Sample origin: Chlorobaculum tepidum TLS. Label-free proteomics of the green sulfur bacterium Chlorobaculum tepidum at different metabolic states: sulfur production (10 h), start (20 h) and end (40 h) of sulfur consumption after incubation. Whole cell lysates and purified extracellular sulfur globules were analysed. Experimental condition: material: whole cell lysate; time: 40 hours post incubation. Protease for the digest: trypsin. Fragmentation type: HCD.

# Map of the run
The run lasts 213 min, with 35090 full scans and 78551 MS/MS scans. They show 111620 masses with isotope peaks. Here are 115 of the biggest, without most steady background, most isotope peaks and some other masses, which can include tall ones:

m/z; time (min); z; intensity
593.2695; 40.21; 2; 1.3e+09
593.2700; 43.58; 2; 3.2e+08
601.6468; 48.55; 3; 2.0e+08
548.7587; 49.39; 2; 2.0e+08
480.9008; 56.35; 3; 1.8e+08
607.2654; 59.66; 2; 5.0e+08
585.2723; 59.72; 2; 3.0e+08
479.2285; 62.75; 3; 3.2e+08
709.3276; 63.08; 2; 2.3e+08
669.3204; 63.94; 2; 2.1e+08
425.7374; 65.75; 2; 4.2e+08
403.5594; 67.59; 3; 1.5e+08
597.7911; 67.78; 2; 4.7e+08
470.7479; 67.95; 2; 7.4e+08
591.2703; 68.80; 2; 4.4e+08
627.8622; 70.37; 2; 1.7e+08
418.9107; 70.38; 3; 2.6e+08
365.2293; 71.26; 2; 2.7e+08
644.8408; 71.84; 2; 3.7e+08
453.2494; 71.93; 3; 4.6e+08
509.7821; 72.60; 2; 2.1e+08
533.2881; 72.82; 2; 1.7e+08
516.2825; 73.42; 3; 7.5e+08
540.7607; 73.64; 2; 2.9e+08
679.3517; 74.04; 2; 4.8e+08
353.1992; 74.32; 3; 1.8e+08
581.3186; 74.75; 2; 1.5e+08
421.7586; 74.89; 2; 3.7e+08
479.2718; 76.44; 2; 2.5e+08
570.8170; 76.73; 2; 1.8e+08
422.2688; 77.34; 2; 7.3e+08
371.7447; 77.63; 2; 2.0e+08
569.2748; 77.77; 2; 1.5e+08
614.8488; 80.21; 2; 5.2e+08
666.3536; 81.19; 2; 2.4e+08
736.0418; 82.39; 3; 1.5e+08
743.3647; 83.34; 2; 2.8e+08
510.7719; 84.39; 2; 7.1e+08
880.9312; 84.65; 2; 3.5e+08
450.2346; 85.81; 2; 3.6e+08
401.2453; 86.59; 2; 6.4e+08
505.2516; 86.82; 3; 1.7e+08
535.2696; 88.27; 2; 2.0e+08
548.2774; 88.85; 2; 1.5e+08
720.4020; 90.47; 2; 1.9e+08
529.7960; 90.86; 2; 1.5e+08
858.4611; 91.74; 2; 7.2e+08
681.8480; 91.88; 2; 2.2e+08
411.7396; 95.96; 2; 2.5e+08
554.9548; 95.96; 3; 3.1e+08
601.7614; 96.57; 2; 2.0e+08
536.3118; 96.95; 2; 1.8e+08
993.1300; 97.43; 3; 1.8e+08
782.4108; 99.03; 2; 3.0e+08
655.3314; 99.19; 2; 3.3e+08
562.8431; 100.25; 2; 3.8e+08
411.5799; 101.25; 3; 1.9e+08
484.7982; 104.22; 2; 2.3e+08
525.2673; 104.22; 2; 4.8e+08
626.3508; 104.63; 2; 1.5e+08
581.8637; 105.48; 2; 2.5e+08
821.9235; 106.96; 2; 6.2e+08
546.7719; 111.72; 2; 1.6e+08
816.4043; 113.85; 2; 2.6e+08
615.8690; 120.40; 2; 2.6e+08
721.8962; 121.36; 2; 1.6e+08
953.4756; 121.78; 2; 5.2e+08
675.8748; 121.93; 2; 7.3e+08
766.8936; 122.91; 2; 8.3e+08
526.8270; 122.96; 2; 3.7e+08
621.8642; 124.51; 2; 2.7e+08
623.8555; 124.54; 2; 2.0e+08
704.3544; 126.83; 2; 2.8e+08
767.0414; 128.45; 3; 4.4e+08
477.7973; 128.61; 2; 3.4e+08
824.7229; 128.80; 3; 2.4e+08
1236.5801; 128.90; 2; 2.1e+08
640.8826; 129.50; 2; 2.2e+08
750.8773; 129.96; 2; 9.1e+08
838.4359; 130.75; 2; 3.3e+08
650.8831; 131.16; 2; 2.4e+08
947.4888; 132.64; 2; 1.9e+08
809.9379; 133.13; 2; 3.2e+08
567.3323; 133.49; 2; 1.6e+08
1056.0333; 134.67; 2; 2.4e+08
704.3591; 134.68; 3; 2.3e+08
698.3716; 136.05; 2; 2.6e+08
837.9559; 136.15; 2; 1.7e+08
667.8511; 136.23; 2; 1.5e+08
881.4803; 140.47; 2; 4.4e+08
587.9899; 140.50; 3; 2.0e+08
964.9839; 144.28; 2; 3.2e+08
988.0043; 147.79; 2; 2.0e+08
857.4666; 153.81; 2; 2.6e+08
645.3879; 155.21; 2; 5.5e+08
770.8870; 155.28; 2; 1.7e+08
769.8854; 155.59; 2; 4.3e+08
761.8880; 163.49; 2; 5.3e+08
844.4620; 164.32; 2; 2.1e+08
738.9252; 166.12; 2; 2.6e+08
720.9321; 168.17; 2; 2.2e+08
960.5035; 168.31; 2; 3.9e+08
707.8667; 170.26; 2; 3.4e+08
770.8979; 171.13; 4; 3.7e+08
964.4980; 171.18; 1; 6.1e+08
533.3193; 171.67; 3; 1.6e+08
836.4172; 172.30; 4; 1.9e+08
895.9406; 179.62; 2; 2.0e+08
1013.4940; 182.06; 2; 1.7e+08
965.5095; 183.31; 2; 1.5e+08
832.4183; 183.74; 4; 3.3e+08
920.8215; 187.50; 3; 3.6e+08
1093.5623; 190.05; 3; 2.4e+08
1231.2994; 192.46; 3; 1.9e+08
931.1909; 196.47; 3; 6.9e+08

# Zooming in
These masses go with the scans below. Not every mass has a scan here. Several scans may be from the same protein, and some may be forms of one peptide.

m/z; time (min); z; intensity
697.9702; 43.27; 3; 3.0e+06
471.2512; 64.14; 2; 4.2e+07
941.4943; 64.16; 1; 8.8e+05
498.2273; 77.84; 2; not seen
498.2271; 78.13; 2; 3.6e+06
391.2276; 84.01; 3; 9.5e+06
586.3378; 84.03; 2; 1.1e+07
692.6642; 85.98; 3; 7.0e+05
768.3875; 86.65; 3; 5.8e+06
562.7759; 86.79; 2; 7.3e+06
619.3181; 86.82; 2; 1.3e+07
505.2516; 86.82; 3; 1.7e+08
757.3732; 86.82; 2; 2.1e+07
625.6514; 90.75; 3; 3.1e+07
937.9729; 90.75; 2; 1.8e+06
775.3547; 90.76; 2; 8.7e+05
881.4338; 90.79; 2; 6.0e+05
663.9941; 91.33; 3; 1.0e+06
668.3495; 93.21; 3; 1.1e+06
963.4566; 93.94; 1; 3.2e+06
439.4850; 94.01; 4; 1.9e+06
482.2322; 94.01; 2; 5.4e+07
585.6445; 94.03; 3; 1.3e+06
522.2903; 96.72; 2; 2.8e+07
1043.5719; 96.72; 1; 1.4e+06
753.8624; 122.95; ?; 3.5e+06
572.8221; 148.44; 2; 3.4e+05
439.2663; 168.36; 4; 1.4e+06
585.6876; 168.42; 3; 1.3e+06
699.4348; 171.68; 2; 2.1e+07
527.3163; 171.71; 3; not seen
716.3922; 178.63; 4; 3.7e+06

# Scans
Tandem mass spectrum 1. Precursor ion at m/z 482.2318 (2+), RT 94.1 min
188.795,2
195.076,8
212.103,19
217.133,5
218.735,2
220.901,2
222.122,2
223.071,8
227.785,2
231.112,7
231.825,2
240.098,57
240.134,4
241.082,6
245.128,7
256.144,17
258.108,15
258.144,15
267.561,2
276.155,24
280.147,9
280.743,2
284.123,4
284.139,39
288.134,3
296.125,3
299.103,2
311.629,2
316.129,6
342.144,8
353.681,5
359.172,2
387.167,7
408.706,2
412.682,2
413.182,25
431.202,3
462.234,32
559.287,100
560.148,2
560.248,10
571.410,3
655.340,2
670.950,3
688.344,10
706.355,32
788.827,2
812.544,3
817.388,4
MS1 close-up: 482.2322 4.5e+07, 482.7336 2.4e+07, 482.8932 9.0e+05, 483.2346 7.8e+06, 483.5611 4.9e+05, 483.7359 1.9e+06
Proposed sequence: EQFPWEK, probability 98%
Source protein: S-adenosylmethionine synthase (metK, Q8KEG7)
Matched peaks: {"internal FP-CO": 217.133, "b2-H2O": 240.098, "b2-NH3": 241.082, "internal FP": 245.128, "internal PW-CO": 256.144, "b2": 258.108, "y2-H2O": 258.144, "y2": 276.155, "y4++": 280.147, "internal PW": 284.139, "internal WE-CO": 288.134, "internal WE": 316.129, "y5++": 353.681, "b3-H2O": 387.167, "y6-H2O++": 408.706, "internal PWE": 413.182, "y3": 462.234, "y4": 559.287, "internal FPWE": 560.248, "y5-H2O": 688.344, "y5": 706.355, "y6-NH3": 817.388}

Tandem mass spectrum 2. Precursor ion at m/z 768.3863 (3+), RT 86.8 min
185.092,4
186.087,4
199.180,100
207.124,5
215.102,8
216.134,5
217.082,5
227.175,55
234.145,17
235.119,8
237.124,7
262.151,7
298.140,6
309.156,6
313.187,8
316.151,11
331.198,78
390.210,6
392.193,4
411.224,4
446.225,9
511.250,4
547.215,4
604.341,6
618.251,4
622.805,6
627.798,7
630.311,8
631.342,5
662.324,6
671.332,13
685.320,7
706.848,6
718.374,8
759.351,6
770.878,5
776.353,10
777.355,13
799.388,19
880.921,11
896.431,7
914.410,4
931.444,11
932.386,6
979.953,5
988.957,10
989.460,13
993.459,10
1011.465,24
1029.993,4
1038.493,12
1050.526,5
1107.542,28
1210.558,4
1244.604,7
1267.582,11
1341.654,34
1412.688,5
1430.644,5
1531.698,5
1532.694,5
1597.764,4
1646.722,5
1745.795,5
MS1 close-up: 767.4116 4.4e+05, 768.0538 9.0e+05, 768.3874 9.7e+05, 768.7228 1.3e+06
Proposed sequence: IIVDTYGGAAPHGGGAFSGKDPSK picked at isotope +1, probability 99%
Source protein: S-adenosylmethionine synthase (metK, Q8KEG7)
Matched peaks: {"internal PS": 185.092, "internal GGA": 186.087, "a2": 199.180, "internal PH-CO": 207.124, "y4-NH3++": 215.102, "y2-H2O": 216.134, "internal DT": 217.082, "b2": 227.175, "y2": 234.145, "internal PH": 235.119, "internal VDT-H2O": 298.140, "y3-H2O": 313.187, "internal VDT": 316.151, "y3": 331.198, "y4": 446.225, "y13++": 622.805, "y6": 631.342, "y14-H2O++": 662.324, "y14++": 671.332, "y15++": 706.848, "y7": 718.374, "y17++": 770.878, "y18++": 799.388, "y19++": 880.921, "y20++": 931.444, "y21-H2O++": 979.953, "y21++": 988.957, "y21++ 13C": 989.460, "y22++": 1038.493, "y11": 1050.526, "y12": 1107.542, "y13": 1244.604, "y14": 1341.654, "y15": 1412.688, "y18": 1597.764}

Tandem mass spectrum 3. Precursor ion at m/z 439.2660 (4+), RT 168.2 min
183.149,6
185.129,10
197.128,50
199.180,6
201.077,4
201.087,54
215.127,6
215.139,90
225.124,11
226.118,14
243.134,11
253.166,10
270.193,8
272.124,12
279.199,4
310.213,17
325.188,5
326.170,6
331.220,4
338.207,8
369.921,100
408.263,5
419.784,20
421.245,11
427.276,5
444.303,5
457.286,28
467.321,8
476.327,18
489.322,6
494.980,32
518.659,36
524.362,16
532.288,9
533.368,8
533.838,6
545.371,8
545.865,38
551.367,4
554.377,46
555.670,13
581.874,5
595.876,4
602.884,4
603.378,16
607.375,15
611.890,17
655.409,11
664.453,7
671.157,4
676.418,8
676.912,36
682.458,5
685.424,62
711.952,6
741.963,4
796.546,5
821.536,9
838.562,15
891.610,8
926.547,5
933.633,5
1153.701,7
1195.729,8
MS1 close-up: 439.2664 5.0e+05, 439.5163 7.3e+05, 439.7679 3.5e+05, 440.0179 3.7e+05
Proposed sequence: AEAIFDLRPLAIIRR, probability 99%
Source protein: S-adenosylmethionine synthase (metK, Q8KEG7)
Matched peaks: {"internal AI": 185.129, "b2": 201.087, "internal LR": 270.193, "b3": 272.124, "y4++": 279.199, "y2": 331.220, "y9+++": 369.921, "y10+++": 408.263, "y7++": 419.784, "y3-NH3": 427.276, "y3": 444.303, "y11+++": 457.286, "y8-NH3++": 489.322, "y12+++": 494.980, "y13+++": 518.659, "internal FDLR": 532.288, "y9-NH3++": 545.865, "y9++": 554.377, "y10-H2O++": 602.884, "y10-NH3++": 603.378, "y10++": 611.890, "internal PLAIIR": 664.453, "y11-H2O++": 676.418, "y11-NH3++": 676.912, "y11++": 685.424, "y12++": 741.963, "y7-NH3": 821.536, "y7": 838.562}

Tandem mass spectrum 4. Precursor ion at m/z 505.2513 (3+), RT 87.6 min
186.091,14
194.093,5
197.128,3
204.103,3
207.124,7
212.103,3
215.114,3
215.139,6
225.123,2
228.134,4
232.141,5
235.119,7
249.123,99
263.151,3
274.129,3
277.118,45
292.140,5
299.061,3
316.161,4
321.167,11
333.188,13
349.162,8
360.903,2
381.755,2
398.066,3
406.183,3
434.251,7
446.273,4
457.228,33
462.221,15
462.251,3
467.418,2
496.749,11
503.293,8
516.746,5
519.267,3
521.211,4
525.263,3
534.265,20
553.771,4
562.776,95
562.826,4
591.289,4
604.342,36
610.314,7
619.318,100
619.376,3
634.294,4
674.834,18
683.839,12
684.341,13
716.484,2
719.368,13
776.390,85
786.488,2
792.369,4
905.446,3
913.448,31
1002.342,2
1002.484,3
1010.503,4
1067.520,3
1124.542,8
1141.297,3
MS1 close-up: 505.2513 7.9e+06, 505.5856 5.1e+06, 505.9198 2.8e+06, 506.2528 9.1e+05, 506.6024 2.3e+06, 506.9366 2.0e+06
Proposed sequence: FEIGGPHGDTGLTGR, probability 99%
Source protein: S-adenosylmethionine synthase (metK, Q8KEG7)
Matched peaks: {"internal LT-H2O": 197.128, "internal PH-CO": 207.124, "internal GGP": 212.103, "y2-NH3": 215.114, "internal LT": 215.139, "internal IGG": 228.134, "y2": 232.141, "internal PH": 235.119, "a2": 249.123, "b2": 277.118, "internal GPH": 292.140, "y3-NH3": 316.161, "y3": 333.188, "internal GGPH": 349.162, "y4": 446.273, "y9++": 457.228, "y10-H2O++": 496.749, "y5": 503.293, "y11-H2O++": 525.263, "y11++": 534.265, "y12-H2O++": 553.771, "y12++": 562.776, "y6": 604.342, "y13-H2O++": 610.314, "y13++": 619.318, "y14-H2O++": 674.834, "y14++": 683.839, "y14++ 13C": 684.341, "y7": 719.368, "y8": 776.390, "y9": 913.448, "y10": 1010.503, "y11": 1067.520, "y12": 1124.542}

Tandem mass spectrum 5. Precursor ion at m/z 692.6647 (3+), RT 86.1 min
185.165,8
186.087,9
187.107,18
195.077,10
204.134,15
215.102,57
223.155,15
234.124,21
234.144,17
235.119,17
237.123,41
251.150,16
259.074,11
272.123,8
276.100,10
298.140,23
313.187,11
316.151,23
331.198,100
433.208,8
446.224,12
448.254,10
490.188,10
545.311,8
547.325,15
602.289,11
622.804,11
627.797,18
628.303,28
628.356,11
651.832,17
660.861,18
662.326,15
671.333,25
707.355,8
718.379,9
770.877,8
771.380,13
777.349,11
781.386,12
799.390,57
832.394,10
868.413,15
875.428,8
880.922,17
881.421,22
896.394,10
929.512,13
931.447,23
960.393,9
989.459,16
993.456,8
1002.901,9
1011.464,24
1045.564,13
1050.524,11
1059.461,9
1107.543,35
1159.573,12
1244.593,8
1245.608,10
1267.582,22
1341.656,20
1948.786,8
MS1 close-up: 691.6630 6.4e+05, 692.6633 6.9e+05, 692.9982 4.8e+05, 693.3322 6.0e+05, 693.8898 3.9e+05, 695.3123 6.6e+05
Proposed sequence: VDTYGGAAPHGGGAFSGKDPSK, probability 99%
Source protein: S-adenosylmethionine synthase (metK, Q8KEG7)
Matched peaks: {"internal GGA": 186.087, "a2": 187.107, "b2": 215.102, "y2": 234.144, "internal PH": 235.119, "b3-H2O": 298.140, "y3-H2O": 313.187, "b3": 316.151, "y3": 331.198, "y4": 446.224, "y13++": 622.804, "y14-H2O++": 662.326, "y14++": 671.333, "y7": 718.379, "y17++": 770.877, "y17++ 13C": 771.380, "y18++": 799.390, "y19++": 880.922, "y19++ 13C": 881.421, "y20++": 931.447, "y11": 1050.524, "y12": 1107.543, "y13": 1244.593, "y14": 1341.656}

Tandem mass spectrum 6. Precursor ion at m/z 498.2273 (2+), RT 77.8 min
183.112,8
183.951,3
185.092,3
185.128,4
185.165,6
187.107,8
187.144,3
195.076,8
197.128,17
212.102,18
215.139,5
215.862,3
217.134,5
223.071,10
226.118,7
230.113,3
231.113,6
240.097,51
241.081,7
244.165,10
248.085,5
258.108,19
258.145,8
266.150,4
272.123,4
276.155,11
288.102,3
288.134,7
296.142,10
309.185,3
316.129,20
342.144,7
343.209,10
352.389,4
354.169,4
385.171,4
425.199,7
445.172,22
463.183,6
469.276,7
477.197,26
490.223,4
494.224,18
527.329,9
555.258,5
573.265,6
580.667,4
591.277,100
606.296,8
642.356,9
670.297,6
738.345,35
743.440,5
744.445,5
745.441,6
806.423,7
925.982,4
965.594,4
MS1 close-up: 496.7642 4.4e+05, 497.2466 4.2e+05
Compared with scan 1, this peptide measures about 31.99 Da heavier. Recurring here: that scan's b2 and y2. Moved by the same mass, divided by the ion's charge: that scan's y3 to 494.224, y4 to 591.277, y4++ to 296.142, y5 to 738.345.
Proposed sequence: EQFPW[Dioxidation]EK, probability 90%
Source protein: S-adenosylmethionine synthase (metK, Q8KEG7)
Matched peaks: {"a2": 230.113, "b2-H2O": 240.097, "b2-NH3": 241.081, "b2": 258.108, "y2-H2O": 258.145, "y2": 276.155, "internal PW[Dioxidation]-CO": 288.134, "y4++": 296.142, "internal PW[Dioxidation]": 316.129, "internal PW[Dioxidation]E": 445.172, "y3-NH3": 477.197, "y3": 494.224, "y4-H2O": 573.265, "y4": 591.277, "y5": 738.345}

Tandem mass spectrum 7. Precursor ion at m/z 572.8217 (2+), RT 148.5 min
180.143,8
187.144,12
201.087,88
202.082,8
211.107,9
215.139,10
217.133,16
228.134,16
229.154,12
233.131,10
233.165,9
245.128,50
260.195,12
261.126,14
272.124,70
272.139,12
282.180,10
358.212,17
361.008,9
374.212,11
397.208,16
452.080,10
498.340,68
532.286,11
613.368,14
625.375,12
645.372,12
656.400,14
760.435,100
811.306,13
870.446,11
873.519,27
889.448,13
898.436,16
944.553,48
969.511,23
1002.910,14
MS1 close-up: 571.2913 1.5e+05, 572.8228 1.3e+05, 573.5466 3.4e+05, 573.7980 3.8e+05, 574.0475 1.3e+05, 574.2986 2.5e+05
Against scan 3, this peptide measures about 609.41 Da lighter. Recurring here: that scan's b2 and b3. Shifted by that mass: scan 3's y7 to 229.154 (y2 here).
Proposed sequence: AEAIFDLRPL, probability 99%
Source protein: S-adenosylmethionine synthase (metK, Q8KEG7)
Matched peaks: {"b2": 201.087, "y2": 229.154, "b3": 272.124, "y4": 498.340, "internal FDLR": 532.286, "y5": 613.368, "y6": 760.435, "y7": 873.519, "y8": 944.553}

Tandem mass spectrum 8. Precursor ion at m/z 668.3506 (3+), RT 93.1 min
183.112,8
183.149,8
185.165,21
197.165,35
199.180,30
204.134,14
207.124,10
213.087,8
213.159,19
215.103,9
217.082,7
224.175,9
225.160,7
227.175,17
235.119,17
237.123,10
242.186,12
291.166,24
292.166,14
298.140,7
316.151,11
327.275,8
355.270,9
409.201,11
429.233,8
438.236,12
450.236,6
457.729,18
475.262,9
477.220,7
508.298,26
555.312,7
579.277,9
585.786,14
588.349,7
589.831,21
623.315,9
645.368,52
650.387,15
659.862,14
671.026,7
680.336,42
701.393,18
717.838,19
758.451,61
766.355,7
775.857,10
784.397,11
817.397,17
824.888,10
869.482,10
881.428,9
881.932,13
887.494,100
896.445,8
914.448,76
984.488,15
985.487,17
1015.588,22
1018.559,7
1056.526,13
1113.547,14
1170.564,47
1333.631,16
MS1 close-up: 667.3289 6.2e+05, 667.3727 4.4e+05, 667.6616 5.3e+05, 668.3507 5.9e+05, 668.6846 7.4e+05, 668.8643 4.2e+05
Proposed sequence: KIIVDTYGGAAPHGGGAFSGK, probability 99%
Source protein: S-adenosylmethionine synthase (metK, Q8KEG7)
Matched peaks: {"y2": 204.134, "b2-H2O": 224.175, "b2-NH3": 225.160, "b2": 242.186, "y3": 291.166, "internal VDT-H2O": 298.140, "internal VDT": 316.151, "a3": 327.275, "b3": 355.270, "y9++": 409.201, "internal IVDT": 429.233, "y4": 438.236, "y10++": 457.729, "internal PHGGGA": 477.220, "y14++": 585.786, "y7": 623.315, "y8": 680.336, "y16++": 717.838, "y17-H2O++": 766.355, "y9": 817.397, "y18++": 824.888, "y19++": 881.428, "y19++ 13C": 881.932, "y10-H2O": 896.445, "y10": 914.448, "y11": 985.487, "b10": 1018.559, "y12": 1056.526, "y13": 1113.547, "y14": 1170.564, "y15": 1333.631}

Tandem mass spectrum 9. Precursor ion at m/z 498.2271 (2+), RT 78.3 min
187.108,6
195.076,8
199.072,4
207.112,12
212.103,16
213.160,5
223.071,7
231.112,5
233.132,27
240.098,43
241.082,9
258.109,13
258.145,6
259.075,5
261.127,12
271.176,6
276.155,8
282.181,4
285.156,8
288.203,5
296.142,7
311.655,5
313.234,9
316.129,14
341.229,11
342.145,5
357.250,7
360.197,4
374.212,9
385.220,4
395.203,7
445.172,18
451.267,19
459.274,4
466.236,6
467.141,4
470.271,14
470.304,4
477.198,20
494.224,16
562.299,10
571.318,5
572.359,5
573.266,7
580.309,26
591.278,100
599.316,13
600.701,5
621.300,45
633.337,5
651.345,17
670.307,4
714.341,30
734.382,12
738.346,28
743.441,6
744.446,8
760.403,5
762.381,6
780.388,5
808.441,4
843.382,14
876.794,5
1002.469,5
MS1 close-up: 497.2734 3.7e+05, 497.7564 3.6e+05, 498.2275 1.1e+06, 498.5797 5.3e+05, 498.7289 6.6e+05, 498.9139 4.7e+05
Same precursor as scan 6. Shared peaks include scan 6's b2, y2, y3, y4, y4++ and y5.
Proposed sequence: EQFPW[Dioxidation]EK, probability 90%
Source protein: S-adenosylmethionine synthase (metK, Q8KEG7)
Matched peaks: {"b2-H2O": 240.098, "b2-NH3": 241.082, "b2": 258.109, "y2-H2O": 258.145, "y2": 276.155, "y4++": 296.142, "internal PW[Dioxidation]E": 445.172, "y3-NH3": 477.198, "y3": 494.224, "y4-H2O": 573.266, "y4": 591.278, "y5": 738.346}

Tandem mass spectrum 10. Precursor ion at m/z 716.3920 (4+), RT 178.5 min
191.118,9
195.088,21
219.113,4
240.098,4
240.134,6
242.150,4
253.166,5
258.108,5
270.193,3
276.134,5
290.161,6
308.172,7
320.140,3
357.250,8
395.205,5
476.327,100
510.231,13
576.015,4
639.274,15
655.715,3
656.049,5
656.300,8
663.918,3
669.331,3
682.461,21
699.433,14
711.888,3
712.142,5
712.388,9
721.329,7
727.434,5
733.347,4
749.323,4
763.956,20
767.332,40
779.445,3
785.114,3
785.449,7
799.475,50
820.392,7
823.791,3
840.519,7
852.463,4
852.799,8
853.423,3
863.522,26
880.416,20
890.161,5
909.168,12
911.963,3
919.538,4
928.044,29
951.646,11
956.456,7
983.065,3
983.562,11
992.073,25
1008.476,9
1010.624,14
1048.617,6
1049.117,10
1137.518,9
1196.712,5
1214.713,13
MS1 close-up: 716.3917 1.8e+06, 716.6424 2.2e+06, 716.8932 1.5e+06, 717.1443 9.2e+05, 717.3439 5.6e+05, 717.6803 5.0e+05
Proposed sequence: HGLSDEQIQEKAEAIFDLRPLAIIR, probability 99%
Source protein: S-adenosylmethionine synthase (metK, Q8KEG7)
Matched peaks: {"b2": 195.088, "internal EQ-H2O": 240.098, "internal QI": 242.150, "internal EQ": 258.108, "y2-H2O": 270.193, "b3-H2O": 290.161, "b3": 308.172, "b6++": 320.140, "b4": 395.205, "y8++": 476.327, "b5": 510.231, "y15+++": 576.015, "b6": 639.274, "y11++": 663.918, "y6": 682.461, "y12++": 699.433, "p-H2O++++": 711.888, "p-NH3++++": 712.142, "p-NH3++++ 13C": 712.388, "b13++": 733.347, "b7-H2O": 749.323, "y13++": 763.956, "b7": 767.332, "y20+++": 785.114, "y20+++ 13C": 785.449, "y14++": 799.475, "y22+++": 852.463, "y22+++ 13C": 852.799, "y15++": 863.522, "b8": 880.416, "y23+++": 890.161, "y24+++": 909.168, "y16-NH3++": 919.538, "y16++": 928.044, "y8": 951.646, "b17++": 956.456, "y17-H2O++": 983.065, "y17-NH3++": 983.562, "y17++": 992.073, "b9": 1008.476, "y18++": 1048.617, "y18++ 13C": 1049.117, "b10": 1137.518, "y10-NH3": 1196.712}

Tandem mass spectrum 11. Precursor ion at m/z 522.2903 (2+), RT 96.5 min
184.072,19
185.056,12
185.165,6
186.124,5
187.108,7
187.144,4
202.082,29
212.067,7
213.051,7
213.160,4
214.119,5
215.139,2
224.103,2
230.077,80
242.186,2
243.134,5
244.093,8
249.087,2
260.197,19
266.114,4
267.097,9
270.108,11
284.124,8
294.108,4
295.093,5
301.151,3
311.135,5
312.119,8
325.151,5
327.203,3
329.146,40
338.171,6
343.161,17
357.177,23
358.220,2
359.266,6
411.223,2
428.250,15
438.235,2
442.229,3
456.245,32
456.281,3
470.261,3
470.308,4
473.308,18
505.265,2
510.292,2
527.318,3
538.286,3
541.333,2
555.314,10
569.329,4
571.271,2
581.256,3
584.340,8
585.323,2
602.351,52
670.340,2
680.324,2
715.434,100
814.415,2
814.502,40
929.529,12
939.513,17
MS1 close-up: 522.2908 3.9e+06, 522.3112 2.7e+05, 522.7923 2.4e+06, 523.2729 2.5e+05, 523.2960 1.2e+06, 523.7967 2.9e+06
Proposed sequence: NDVIENVIK, probability 99%
Source protein: S-adenosylmethionine synthase (metK, Q8KEG7)
Matched peaks: {"internal VI-CO": 185.165, "internal NV-CO": 186.124, "a2": 202.082, "b2-H2O": 212.067, "b2-NH3": 213.051, "internal VI": 213.160, "internal NV": 214.119, "internal IE-CO": 215.139, "b2": 230.077, "y2-H2O": 242.186, "internal IE": 243.134, "internal EN": 244.093, "y2": 260.197, "a3": 301.151, "b3-H2O": 311.135, "b3-NH3": 312.119, "internal ENV-H2O": 325.151, "internal NVI": 327.203, "b3": 329.146, "internal ENV": 343.161, "internal IEN": 357.177, "y6++": 358.220, "y3": 359.266, "b4": 442.229, "internal VIEN": 456.245, "y4-NH3": 456.281, "y4": 473.308, "b5": 571.271, "y5-H2O": 584.340, "y5-NH3": 585.323, "y5": 602.351, "y6": 715.434, "y7": 814.502, "y8": 929.529}

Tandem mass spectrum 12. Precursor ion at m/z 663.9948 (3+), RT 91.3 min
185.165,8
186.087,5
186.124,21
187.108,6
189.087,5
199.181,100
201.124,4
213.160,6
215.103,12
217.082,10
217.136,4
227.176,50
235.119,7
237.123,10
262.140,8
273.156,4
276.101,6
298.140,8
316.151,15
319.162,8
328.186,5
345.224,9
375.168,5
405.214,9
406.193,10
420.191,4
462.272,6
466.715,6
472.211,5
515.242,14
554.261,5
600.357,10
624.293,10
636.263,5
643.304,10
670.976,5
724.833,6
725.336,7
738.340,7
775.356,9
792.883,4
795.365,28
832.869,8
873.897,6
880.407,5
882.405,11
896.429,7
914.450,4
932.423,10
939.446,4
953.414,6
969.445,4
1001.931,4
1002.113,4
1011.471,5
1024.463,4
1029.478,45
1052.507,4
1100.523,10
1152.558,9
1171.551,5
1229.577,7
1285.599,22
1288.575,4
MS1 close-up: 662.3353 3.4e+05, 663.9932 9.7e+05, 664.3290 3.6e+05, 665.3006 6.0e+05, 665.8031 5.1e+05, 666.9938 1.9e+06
Proposed sequence: IIVDTYGGAAPHGGGAFSGKD, probability 99%
Source protein: S-adenosylmethionine synthase (metK, Q8KEG7)
Matched peaks: {"internal IV-CO": 185.165, "internal GGA": 186.087, "internal GK": 186.124, "internal VD-CO": 187.108, "internal DT-CO": 189.087, "a2": 199.181, "internal IV": 213.160, "internal VD": 215.103, "internal DT": 217.082, "b2": 227.176, "internal PH": 235.119, "y2": 262.140, "internal SGK": 273.156, "internal VDT-H2O": 298.140, "internal VDT": 316.151, "y3": 319.162, "internal IVD": 328.186, "y4": 406.193, "y10++": 466.715, "y11++": 515.242, "y15++": 643.304, "y16++": 724.833, "y16++ 13C": 725.336, "y8": 738.340, "y17++": 775.356, "y9": 795.365, "y18++": 832.869, "y19-NH3++": 873.897, "y19++": 882.405, "y10": 932.423, "y11-H2O": 1011.471, "y11": 1029.478, "y12": 1100.523, "y13": 1171.551, "y15": 1285.599}

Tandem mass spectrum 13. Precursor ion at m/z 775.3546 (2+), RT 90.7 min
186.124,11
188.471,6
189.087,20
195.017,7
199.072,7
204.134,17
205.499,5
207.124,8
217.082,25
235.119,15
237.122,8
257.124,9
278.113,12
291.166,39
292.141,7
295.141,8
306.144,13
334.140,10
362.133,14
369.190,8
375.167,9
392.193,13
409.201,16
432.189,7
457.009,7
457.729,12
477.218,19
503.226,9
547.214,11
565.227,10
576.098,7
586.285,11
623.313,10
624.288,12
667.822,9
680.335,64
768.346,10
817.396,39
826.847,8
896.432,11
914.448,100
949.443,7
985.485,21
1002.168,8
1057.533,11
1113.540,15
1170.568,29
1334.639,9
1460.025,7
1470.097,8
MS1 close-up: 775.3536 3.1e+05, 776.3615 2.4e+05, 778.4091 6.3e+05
Relative to scan 8, this peptide measures about 453.34 Da lighter. The peaks in common include that scan's y8, y9, y9++, y10, y10++, y11, y13 and y14. Moved by the same mass: that scan's b10 to 565.227 (b6 here).
Proposed sequence: DTYGGAAPHGGGAFSGK, probability 99%
Source protein: S-adenosylmethionine synthase (metK, Q8KEG7)
Matched peaks: {"y2-H2O": 186.124, "a2": 189.087, "b2-H2O": 199.072, "y2": 204.134, "internal PH-CO": 207.124, "b2": 217.082, "internal PH": 235.119, "internal GGAA": 257.124, "internal YGG": 278.113, "y3": 291.166, "internal PHG": 292.141, "internal AFS": 306.144, "b3-H2O": 362.133, "y9++": 409.201, "y10++": 457.729, "internal PHGGGA": 477.218, "b6-H2O": 547.214, "b6": 565.227, "y7": 623.313, "y8": 680.335, "y9": 817.396, "y10-H2O": 896.432, "y10": 914.448, "y11": 985.485, "y13": 1113.540, "y14": 1170.568}

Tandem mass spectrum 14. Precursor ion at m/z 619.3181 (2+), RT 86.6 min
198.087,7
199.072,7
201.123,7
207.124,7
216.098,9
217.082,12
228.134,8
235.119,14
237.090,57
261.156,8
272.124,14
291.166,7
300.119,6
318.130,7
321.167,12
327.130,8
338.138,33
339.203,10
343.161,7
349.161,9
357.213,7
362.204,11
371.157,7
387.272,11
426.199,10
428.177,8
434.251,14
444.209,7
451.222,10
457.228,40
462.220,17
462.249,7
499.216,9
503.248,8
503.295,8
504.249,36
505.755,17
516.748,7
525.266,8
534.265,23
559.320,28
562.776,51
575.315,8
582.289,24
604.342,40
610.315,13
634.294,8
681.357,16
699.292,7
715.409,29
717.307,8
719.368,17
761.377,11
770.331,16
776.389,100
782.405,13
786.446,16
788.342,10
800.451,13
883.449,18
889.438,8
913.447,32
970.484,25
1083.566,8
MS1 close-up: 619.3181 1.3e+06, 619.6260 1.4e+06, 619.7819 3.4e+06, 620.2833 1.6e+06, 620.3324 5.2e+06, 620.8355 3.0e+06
Compared with scan 4, the neutral mass is about 276.11 Da lighter. The two peak together, so the shorter may have broken off the longer in the ion source. Shared peaks include scan 4's y5, y6, y7, y8, y9, y9++, y11++ and y12++.
Proposed sequence: IGGPHGDTGLTGR, probability 99%
Source protein: S-adenosylmethionine synthase (metK, Q8KEG7)
Matched peaks: {"b3": 228.134, "internal GGPH": 349.161, "a5": 434.251, "y9++": 457.228, "b5": 462.249, "y5": 503.295, "y10++": 505.755, "y11++": 534.265, "y12++": 562.776, "y6": 604.342, "p-H2O++": 610.315, "b7": 634.294, "y7": 719.368, "y8": 776.389, "y9": 913.447}

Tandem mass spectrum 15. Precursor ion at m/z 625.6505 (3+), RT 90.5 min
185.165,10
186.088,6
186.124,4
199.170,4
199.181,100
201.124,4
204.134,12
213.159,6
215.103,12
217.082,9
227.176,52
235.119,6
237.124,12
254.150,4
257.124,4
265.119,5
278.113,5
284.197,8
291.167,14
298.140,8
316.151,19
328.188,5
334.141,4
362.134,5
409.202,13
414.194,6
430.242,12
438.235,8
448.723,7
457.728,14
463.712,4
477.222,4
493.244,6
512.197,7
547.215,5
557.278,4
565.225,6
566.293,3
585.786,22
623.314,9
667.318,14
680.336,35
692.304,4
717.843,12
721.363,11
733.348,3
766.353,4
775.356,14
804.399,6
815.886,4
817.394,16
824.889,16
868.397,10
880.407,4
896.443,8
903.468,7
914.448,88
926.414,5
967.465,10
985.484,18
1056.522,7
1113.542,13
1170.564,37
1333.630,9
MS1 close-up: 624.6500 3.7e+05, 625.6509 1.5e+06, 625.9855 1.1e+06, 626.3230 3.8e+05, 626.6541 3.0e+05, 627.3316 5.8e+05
Relative to scan 12, the neutral mass is about 115.03 Da lighter. Recurring here: scan 12's b2. Moved by the same mass: that scan's y3 to 204.134 (y2 here), y4 to 291.167 (y3 here), y8 to 623.314 (y7 here), y9 to 680.336 (y8 here), y10 to 817.394 (y9 here).
Proposed sequence: IIVDTYGGAAPHGGGAFSGK, probability 99%
Source protein: S-adenosylmethionine synthase (metK, Q8KEG7)
Matched peaks: {"internal IV-CO": 185.165, "internal GGA": 186.088, "y2-H2O": 186.124, "a2": 199.181, "y2": 204.134, "internal IV": 213.159, "internal VD": 215.103, "internal DT": 217.082, "b2": 227.176, "internal PH": 235.119, "internal TY-CO": 237.124, "internal GGAA": 257.124, "internal TY": 265.119, "internal YGG": 278.113, "y3": 291.167, "internal VDT-H2O": 298.140, "internal VDT": 316.151, "internal IVD": 328.188, "y9++": 409.202, "y4": 438.235, "y10-H2O++": 448.723, "y10++": 457.728, "internal PHGGGA": 477.222, "y11++": 493.244, "y13++": 557.278, "y6": 566.293, "y14++": 585.786, "y7": 623.314, "y15++": 667.318, "y8": 680.336, "y16++": 717.843, "y17-H2O++": 766.353, "y17++": 775.356, "y18-H2O++": 815.886, "y9": 817.394, "y18++": 824.889, "y10-H2O": 896.443, "y10": 914.448, "y11": 985.484, "y12": 1056.522, "y13": 1113.542, "y14": 1170.564, "y15": 1333.630}

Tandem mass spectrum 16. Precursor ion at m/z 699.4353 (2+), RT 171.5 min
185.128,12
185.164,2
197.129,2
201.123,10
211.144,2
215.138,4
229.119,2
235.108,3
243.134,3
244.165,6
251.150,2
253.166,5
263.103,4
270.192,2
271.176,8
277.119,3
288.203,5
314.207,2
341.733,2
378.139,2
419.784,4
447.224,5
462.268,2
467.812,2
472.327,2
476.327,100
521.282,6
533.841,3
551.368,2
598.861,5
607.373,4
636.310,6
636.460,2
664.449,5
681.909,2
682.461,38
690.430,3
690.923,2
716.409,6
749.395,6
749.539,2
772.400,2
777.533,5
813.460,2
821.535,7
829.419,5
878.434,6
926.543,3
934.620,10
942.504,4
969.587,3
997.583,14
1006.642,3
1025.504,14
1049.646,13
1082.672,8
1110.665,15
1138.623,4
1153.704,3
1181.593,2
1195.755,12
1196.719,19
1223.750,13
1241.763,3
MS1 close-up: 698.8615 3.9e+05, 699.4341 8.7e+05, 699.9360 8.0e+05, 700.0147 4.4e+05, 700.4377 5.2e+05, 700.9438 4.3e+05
Proposed sequence: AIFDLRPLAIIR, probability 99%
Source protein: S-adenosylmethionine synthase (metK, Q8KEG7)
Matched peaks: {"b2": 185.128, "internal DL-CO": 201.123, "internal PL": 211.144, "internal DL": 229.119, "internal FD-CO": 235.108, "internal FD": 263.103, "y2-H2O": 270.192, "y2-NH3": 271.176, "y2": 288.203, "y6++": 341.733, "y7++": 419.784, "b4": 447.224, "y8-NH3++": 467.812, "y4": 472.327, "y8++": 476.327, "y9++": 533.841, "y10-NH3++": 598.861, "y10++": 607.373, "y6": 682.461, "p-H2O++": 690.430, "p-NH3++": 690.923, "b6": 716.409, "b7": 813.460, "y7-NH3": 821.535, "b8": 926.543, "y8-NH3": 934.620, "a9": 969.587, "b9": 997.583, "y9-NH3": 1049.646, "a10": 1082.672, "b10": 1110.665, "a11": 1195.755, "y10-NH3": 1196.719, "b11": 1223.750}

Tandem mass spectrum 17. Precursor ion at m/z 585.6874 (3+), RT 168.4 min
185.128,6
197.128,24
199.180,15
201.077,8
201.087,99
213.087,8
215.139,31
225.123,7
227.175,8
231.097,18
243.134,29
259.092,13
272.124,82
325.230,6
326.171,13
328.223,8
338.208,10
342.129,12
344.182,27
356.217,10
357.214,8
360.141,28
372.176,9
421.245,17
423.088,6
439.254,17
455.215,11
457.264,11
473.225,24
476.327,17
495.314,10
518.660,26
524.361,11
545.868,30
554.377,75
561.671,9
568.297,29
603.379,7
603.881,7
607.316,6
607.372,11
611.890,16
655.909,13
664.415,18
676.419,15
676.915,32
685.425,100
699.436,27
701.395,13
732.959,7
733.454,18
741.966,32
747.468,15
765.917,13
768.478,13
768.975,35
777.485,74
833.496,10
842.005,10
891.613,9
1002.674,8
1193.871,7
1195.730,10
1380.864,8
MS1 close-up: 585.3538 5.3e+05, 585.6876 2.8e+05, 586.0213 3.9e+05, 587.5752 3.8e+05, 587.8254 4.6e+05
Proposed sequence: AEAIFDLRPLAIIRR picked at isotope +1, probability 90%
Source protein: S-adenosylmethionine synthase (metK, Q8KEG7)
Matched peaks: {"internal AI": 185.128, "internal II-CO": 199.180, "b2": 201.087, "internal II": 227.175, "b3": 272.124, "y13+++": 518.660, "y9-NH3++": 545.868, "y9++": 554.377, "y14+++": 561.671, "y10-NH3++": 603.379, "y10-NH3++ 13C": 603.881, "y10++": 611.890, "y11-H2O++": 676.419, "y11-NH3++": 676.915, "y11++": 685.425, "y12-H2O++": 732.959, "y12-NH3++": 733.454, "y12++": 741.966, "y13-H2O++": 768.478, "y13-NH3++": 768.975, "y13++": 777.485, "y14-NH3++": 833.496, "y14++": 842.005}

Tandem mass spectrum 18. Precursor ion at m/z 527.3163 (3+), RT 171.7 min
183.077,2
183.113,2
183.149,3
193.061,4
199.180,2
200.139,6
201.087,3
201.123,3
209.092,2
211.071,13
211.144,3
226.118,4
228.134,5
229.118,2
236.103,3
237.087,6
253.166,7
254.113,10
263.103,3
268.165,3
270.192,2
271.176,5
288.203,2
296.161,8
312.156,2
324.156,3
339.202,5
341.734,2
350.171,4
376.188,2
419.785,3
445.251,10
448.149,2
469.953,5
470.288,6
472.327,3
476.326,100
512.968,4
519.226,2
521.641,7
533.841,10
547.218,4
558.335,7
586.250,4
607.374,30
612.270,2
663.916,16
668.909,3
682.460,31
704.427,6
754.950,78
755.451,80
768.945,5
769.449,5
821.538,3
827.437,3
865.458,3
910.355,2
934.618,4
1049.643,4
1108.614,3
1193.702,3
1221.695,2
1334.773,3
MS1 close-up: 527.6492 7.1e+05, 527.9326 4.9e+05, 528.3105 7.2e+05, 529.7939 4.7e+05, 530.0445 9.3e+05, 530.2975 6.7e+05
Compared with scan 16, this peptide measures about 182.07 Da heavier. Recurring here: scan 16's y2, y4, y6, y6++, y7++, y8++, y9++ and y10++. Shifted by that mass: scan 16's b8 to 1108.614 (b10 here).
Proposed sequence: AE[Dehydrated]AIFDLRPLAIIR, probability 85%; or none of these, probability 15%
Source protein: S-adenosylmethionine synthase (metK, Q8KEG7)
Matched peaks: {"b2": 183.077, "internal PL-CO": 183.149, "internal DL-CO": 201.123, "internal PL": 211.144, "a3": 226.118, "internal DL": 229.118, "b3-H2O": 236.103, "b3": 254.113, "internal FD": 263.103, "y2-H2O": 270.192, "y2-NH3": 271.176, "y2": 288.203, "internal E[Dehydrated]AI": 296.161, "y6++": 341.734, "internal IFD": 376.188, "y7++": 419.785, "y4": 472.327, "y8++": 476.326, "p-NH3+++": 521.641, "y9++": 533.841, "y10++": 607.374, "y11++": 663.916, "y6": 682.460, "y13++": 754.950, "y13++ 13C": 755.451, "y7-NH3": 821.538, "y8-NH3": 934.618, "y9-NH3": 1049.643, "b10": 1108.614}

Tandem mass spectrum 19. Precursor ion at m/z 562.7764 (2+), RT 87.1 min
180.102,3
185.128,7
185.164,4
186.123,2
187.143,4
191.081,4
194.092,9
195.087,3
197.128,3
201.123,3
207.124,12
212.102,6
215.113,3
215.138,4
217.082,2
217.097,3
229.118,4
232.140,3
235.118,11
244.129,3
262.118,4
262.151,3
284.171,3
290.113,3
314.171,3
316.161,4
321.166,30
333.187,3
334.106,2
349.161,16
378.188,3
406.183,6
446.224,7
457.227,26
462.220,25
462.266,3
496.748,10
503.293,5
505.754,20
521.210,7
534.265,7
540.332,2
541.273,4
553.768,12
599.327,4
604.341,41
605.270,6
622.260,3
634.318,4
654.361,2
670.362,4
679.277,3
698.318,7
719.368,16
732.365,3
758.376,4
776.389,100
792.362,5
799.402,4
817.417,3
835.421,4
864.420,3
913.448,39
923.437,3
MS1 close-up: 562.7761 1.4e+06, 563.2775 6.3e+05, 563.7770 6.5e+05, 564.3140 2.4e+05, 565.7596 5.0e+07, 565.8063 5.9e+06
Relative to scan 14, this peptide measures about 113.08 Da lighter. The two peak together, so the shorter may have broken off the longer in the ion source. The peaks in common include that scan's y5, y6, y7, y8, y9, y9++, y10++ and y11++. Moved by the same mass: that scan's b5 to 349.161 (b4 here), b7 to 521.210 (b6 here).
Proposed sequence: GGPHGDTGLTGR, probability 99%
Source protein: S-adenosylmethionine synthase (metK, Q8KEG7)
Matched peaks: {"internal LT-CO": 187.143, "b3-H2O": 194.092, "internal HG": 195.087, "internal LT-H2O": 197.128, "internal PH-CO": 207.124, "b3": 212.102, "y2-NH3": 215.113, "internal LT": 215.138, "internal DT": 217.082, "y2": 232.140, "internal PH": 235.118, "y3-NH3": 316.161, "a4": 321.166, "y3": 333.187, "b4": 349.161, "a5": 378.188, "b5": 406.183, "y9++": 457.227, "y10-H2O++": 496.748, "y5": 503.293, "y10++": 505.754, "b6": 521.210, "y11++": 534.265, "p-H2O++": 553.768, "y6": 604.341, "b7": 622.260, "b8": 679.277, "y7": 719.368, "y8-H2O": 758.376, "y8": 776.389, "b9": 792.362, "y9": 913.448}

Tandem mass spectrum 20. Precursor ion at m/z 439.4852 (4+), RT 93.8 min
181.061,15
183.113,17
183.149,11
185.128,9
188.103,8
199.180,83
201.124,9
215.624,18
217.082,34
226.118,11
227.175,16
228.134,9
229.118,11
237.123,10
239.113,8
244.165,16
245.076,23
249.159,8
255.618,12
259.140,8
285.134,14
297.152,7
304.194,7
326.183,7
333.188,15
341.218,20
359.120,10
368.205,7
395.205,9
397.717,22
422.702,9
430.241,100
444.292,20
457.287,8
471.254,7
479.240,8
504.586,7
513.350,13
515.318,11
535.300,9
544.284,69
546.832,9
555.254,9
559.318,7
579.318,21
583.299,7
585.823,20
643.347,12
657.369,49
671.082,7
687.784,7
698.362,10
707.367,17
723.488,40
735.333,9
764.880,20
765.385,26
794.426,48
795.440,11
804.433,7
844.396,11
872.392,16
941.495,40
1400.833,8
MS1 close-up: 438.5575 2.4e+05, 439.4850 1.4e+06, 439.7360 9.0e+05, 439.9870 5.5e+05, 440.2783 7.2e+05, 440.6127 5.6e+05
Proposed sequence: LIDENTKFHINPTGR, probability 99%
Source protein: S-adenosylmethionine synthase (metK, Q8KEG7)
Matched peaks: {"a2": 199.180, "internal ID-CO": 201.124, "y4++": 215.624, "internal DE-CO": 217.082, "b2": 227.175, "internal IN": 228.134, "internal ID": 229.118, "internal DE": 245.076, "internal FH": 285.134, "y3": 333.188, "internal DEN": 359.120, "y7++": 397.717, "y4": 430.241, "y9++": 535.300, "y5": 544.284, "y10++": 585.823, "y6": 657.369, "y12-H2O++": 698.362, "y12++": 707.367, "y13++": 764.880, "y13++ 13C": 765.385, "y7": 794.426, "y8": 941.495}

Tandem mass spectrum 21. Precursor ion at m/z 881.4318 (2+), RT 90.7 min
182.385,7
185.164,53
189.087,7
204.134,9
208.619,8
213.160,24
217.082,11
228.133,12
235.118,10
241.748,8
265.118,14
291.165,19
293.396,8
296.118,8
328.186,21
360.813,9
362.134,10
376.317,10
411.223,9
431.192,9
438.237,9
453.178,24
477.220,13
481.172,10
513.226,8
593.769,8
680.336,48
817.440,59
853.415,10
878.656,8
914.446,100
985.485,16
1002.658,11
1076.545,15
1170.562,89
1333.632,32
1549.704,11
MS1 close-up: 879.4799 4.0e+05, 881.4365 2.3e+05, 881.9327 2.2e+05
Against scan 15, this peptide measures about 113.08 Da lighter. Recurring here: scan 15's y2, y3, y4, y8, y10, y11, y14 and y15.
Proposed sequence: IVDTYGGAAPHGGGAFSGK, probability 99%
Source protein: S-adenosylmethionine synthase (metK, Q8KEG7)
Matched peaks: {"a2": 185.164, "internal DT-CO": 189.087, "y2": 204.134, "b2": 213.160, "internal DT": 217.082, "internal PH": 235.118, "internal TY": 265.118, "y3": 291.165, "b3": 328.186, "b4-H2O": 411.223, "y4": 438.237, "internal PHGGGA": 477.220, "y8": 680.336, "y10": 914.446, "y11": 985.485, "y14": 1170.562, "y15": 1333.632, "y17": 1549.704}

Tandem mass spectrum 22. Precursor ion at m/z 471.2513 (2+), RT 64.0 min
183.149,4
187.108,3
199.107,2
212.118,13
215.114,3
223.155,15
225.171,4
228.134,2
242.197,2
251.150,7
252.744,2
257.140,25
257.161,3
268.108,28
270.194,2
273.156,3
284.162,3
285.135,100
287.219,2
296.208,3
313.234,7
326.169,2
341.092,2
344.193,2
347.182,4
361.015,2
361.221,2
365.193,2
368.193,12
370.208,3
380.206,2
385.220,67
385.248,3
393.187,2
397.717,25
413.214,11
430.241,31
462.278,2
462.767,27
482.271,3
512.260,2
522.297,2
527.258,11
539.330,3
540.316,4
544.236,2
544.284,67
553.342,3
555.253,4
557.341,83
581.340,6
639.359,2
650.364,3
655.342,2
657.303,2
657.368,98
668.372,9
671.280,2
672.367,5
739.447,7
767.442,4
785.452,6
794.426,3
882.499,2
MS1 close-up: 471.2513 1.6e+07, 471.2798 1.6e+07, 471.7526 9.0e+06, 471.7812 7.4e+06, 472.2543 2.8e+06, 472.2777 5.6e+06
Compared with scan 20, this peptide measures about 813.42 Da lighter. The peaks in common include scan 20's y4, y5, y6, y7 and y7++.
Proposed sequence: FHINPTGR, probability 99%
Source protein: S-adenosylmethionine synthase (metK, Q8KEG7)
Matched peaks: {"internal PT": 199.107, "y2-NH3": 215.114, "internal HI-CO": 223.155, "internal IN": 228.134, "internal HI": 251.150, "a2": 257.140, "b2": 285.135, "internal HIN": 365.193, "b3-H2O": 380.206, "y7++": 397.717, "y4-NH3": 413.214, "y4": 430.241, "b4": 512.260, "y5-NH3": 527.258, "y5": 544.284, "y6-H2O": 639.359, "y6": 657.368, "y7": 794.426}
Another precursor seems to contribute: RIDPVSVR, 2+, precursor 471.28. Ions: b2 270.194, y3 361.221, b3 385.220, b4 482.271, y5 557.341, b5 581.340, b6 668.372, y6 672.367, b7 767.442, y7 785.452

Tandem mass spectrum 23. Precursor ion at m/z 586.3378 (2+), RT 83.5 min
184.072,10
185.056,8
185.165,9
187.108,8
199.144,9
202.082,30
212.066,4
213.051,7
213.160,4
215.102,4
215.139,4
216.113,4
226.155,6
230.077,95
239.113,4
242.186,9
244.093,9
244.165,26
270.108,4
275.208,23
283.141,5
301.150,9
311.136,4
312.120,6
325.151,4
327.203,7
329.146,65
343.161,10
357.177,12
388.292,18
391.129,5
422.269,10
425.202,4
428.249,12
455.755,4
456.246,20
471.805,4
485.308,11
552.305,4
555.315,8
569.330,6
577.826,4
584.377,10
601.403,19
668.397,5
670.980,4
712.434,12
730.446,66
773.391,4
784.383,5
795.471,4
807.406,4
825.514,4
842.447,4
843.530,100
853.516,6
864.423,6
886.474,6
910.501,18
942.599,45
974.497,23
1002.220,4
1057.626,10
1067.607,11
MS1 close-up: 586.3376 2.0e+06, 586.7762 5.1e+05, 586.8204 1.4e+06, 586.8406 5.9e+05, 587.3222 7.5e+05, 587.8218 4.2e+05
Against scan 11, this peptide measures about 128.10 Da heavier. Shared peaks include scan 11's b2 and b3. Moved by the same mass, divided by the ion's charge: that scan's y2 to 388.292 (y3 here), y4 to 601.403 (y5 here), y5 to 730.446 (y6 here), y6 to 843.530 (y7 here), y6++ to 422.269 (y7++ here).
Proposed sequence: NDVIENVIKK, probability 99%
Source protein: S-adenosylmethionine synthase (metK, Q8KEG7)
Matched peaks: {"internal VI-CO": 185.165, "internal DV-CO": 187.108, "a2": 202.082, "b2-H2O": 212.066, "b2-NH3": 213.051, "internal VI": 213.160, "internal DV": 215.102, "b2": 230.077, "internal IK": 242.186, "internal EN": 244.093, "y2": 275.208, "a3": 301.150, "b3-H2O": 311.136, "b3-NH3": 312.120, "internal ENV-H2O": 325.151, "internal NVI": 327.203, "b3": 329.146, "internal ENV": 343.161, "internal IEN": 357.177, "y3": 388.292, "y7++": 422.269, "b4-NH3": 425.202, "internal VIEN": 456.246, "y8++": 471.805, "p-NH3++": 577.826, "y5-NH3": 584.377, "y5": 601.403, "y6-H2O": 712.434, "y6": 730.446, "b7": 784.383, "y7-H2O": 825.514, "y7": 843.530, "y8": 942.599, "y9": 1057.626}

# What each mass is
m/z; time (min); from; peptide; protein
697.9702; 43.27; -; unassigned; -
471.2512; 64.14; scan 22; FHINPTGR; metK
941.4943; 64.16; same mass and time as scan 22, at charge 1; FHINPTGR; metK
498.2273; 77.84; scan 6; EQFPW[Dioxidation]EK; metK
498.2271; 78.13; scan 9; EQFPW[Dioxidation]EK; metK
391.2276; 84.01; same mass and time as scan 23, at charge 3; NDVIENVIKK; metK
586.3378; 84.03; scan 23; NDVIENVIKK; metK
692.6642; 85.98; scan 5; VDTYGGAAPHGGGAFSGKDPSK; metK
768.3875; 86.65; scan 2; IIVDTYGGAAPHGGGAFSGKDPSK picked at isotope +1; metK
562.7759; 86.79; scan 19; GGPHGDTGLTGR; metK
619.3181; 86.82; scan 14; IGGPHGDTGLTGR; metK
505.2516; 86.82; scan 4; FEIGGPHGDTGLTGR; metK
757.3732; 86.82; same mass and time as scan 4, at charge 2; FEIGGPHGDTGLTGR; metK
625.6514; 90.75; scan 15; IIVDTYGGAAPHGGGAFSGK; metK
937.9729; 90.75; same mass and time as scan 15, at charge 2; IIVDTYGGAAPHGGGAFSGK; metK
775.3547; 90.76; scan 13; DTYGGAAPHGGGAFSGK; metK
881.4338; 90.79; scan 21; IVDTYGGAAPHGGGAFSGK; metK
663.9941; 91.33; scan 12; IIVDTYGGAAPHGGGAFSGKD; metK
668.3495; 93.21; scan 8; KIIVDTYGGAAPHGGGAFSGK; metK
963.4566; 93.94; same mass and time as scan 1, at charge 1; EQFPWEK; metK
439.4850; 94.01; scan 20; LIDENTKFHINPTGR; metK
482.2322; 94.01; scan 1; EQFPWEK; metK
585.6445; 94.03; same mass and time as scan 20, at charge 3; LIDENTKFHINPTGR; metK
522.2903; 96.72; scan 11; NDVIENVIK; metK
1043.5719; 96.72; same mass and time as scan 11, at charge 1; NDVIENVIK; metK
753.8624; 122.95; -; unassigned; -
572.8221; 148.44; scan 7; AEAIFDLRPL; metK
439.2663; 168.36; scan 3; AEAIFDLRPLAIIRR; metK
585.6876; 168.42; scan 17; AEAIFDLRPLAIIRR picked at isotope +1; metK
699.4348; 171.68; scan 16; AIFDLRPLAIIR; metK
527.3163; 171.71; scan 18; AE[Dehydrated]AIFDLRPLAIIR; metK
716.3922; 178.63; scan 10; HGLSDEQIQEKAEAIFDLRPLAIIR; metK

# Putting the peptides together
- Scans 1, 2, 3, 4, 5, 6, 7, 8, 9, 10, 11, 12, 13, 14, 15, 16, 17, 18, 19, 20, 21, 22 and 23: 20 peptides of S-adenosylmethionine synthase (metK, Q8KEG7). These scans cover residues 217-226, 232-286, 337-362 and 385-391 of its 404 residues.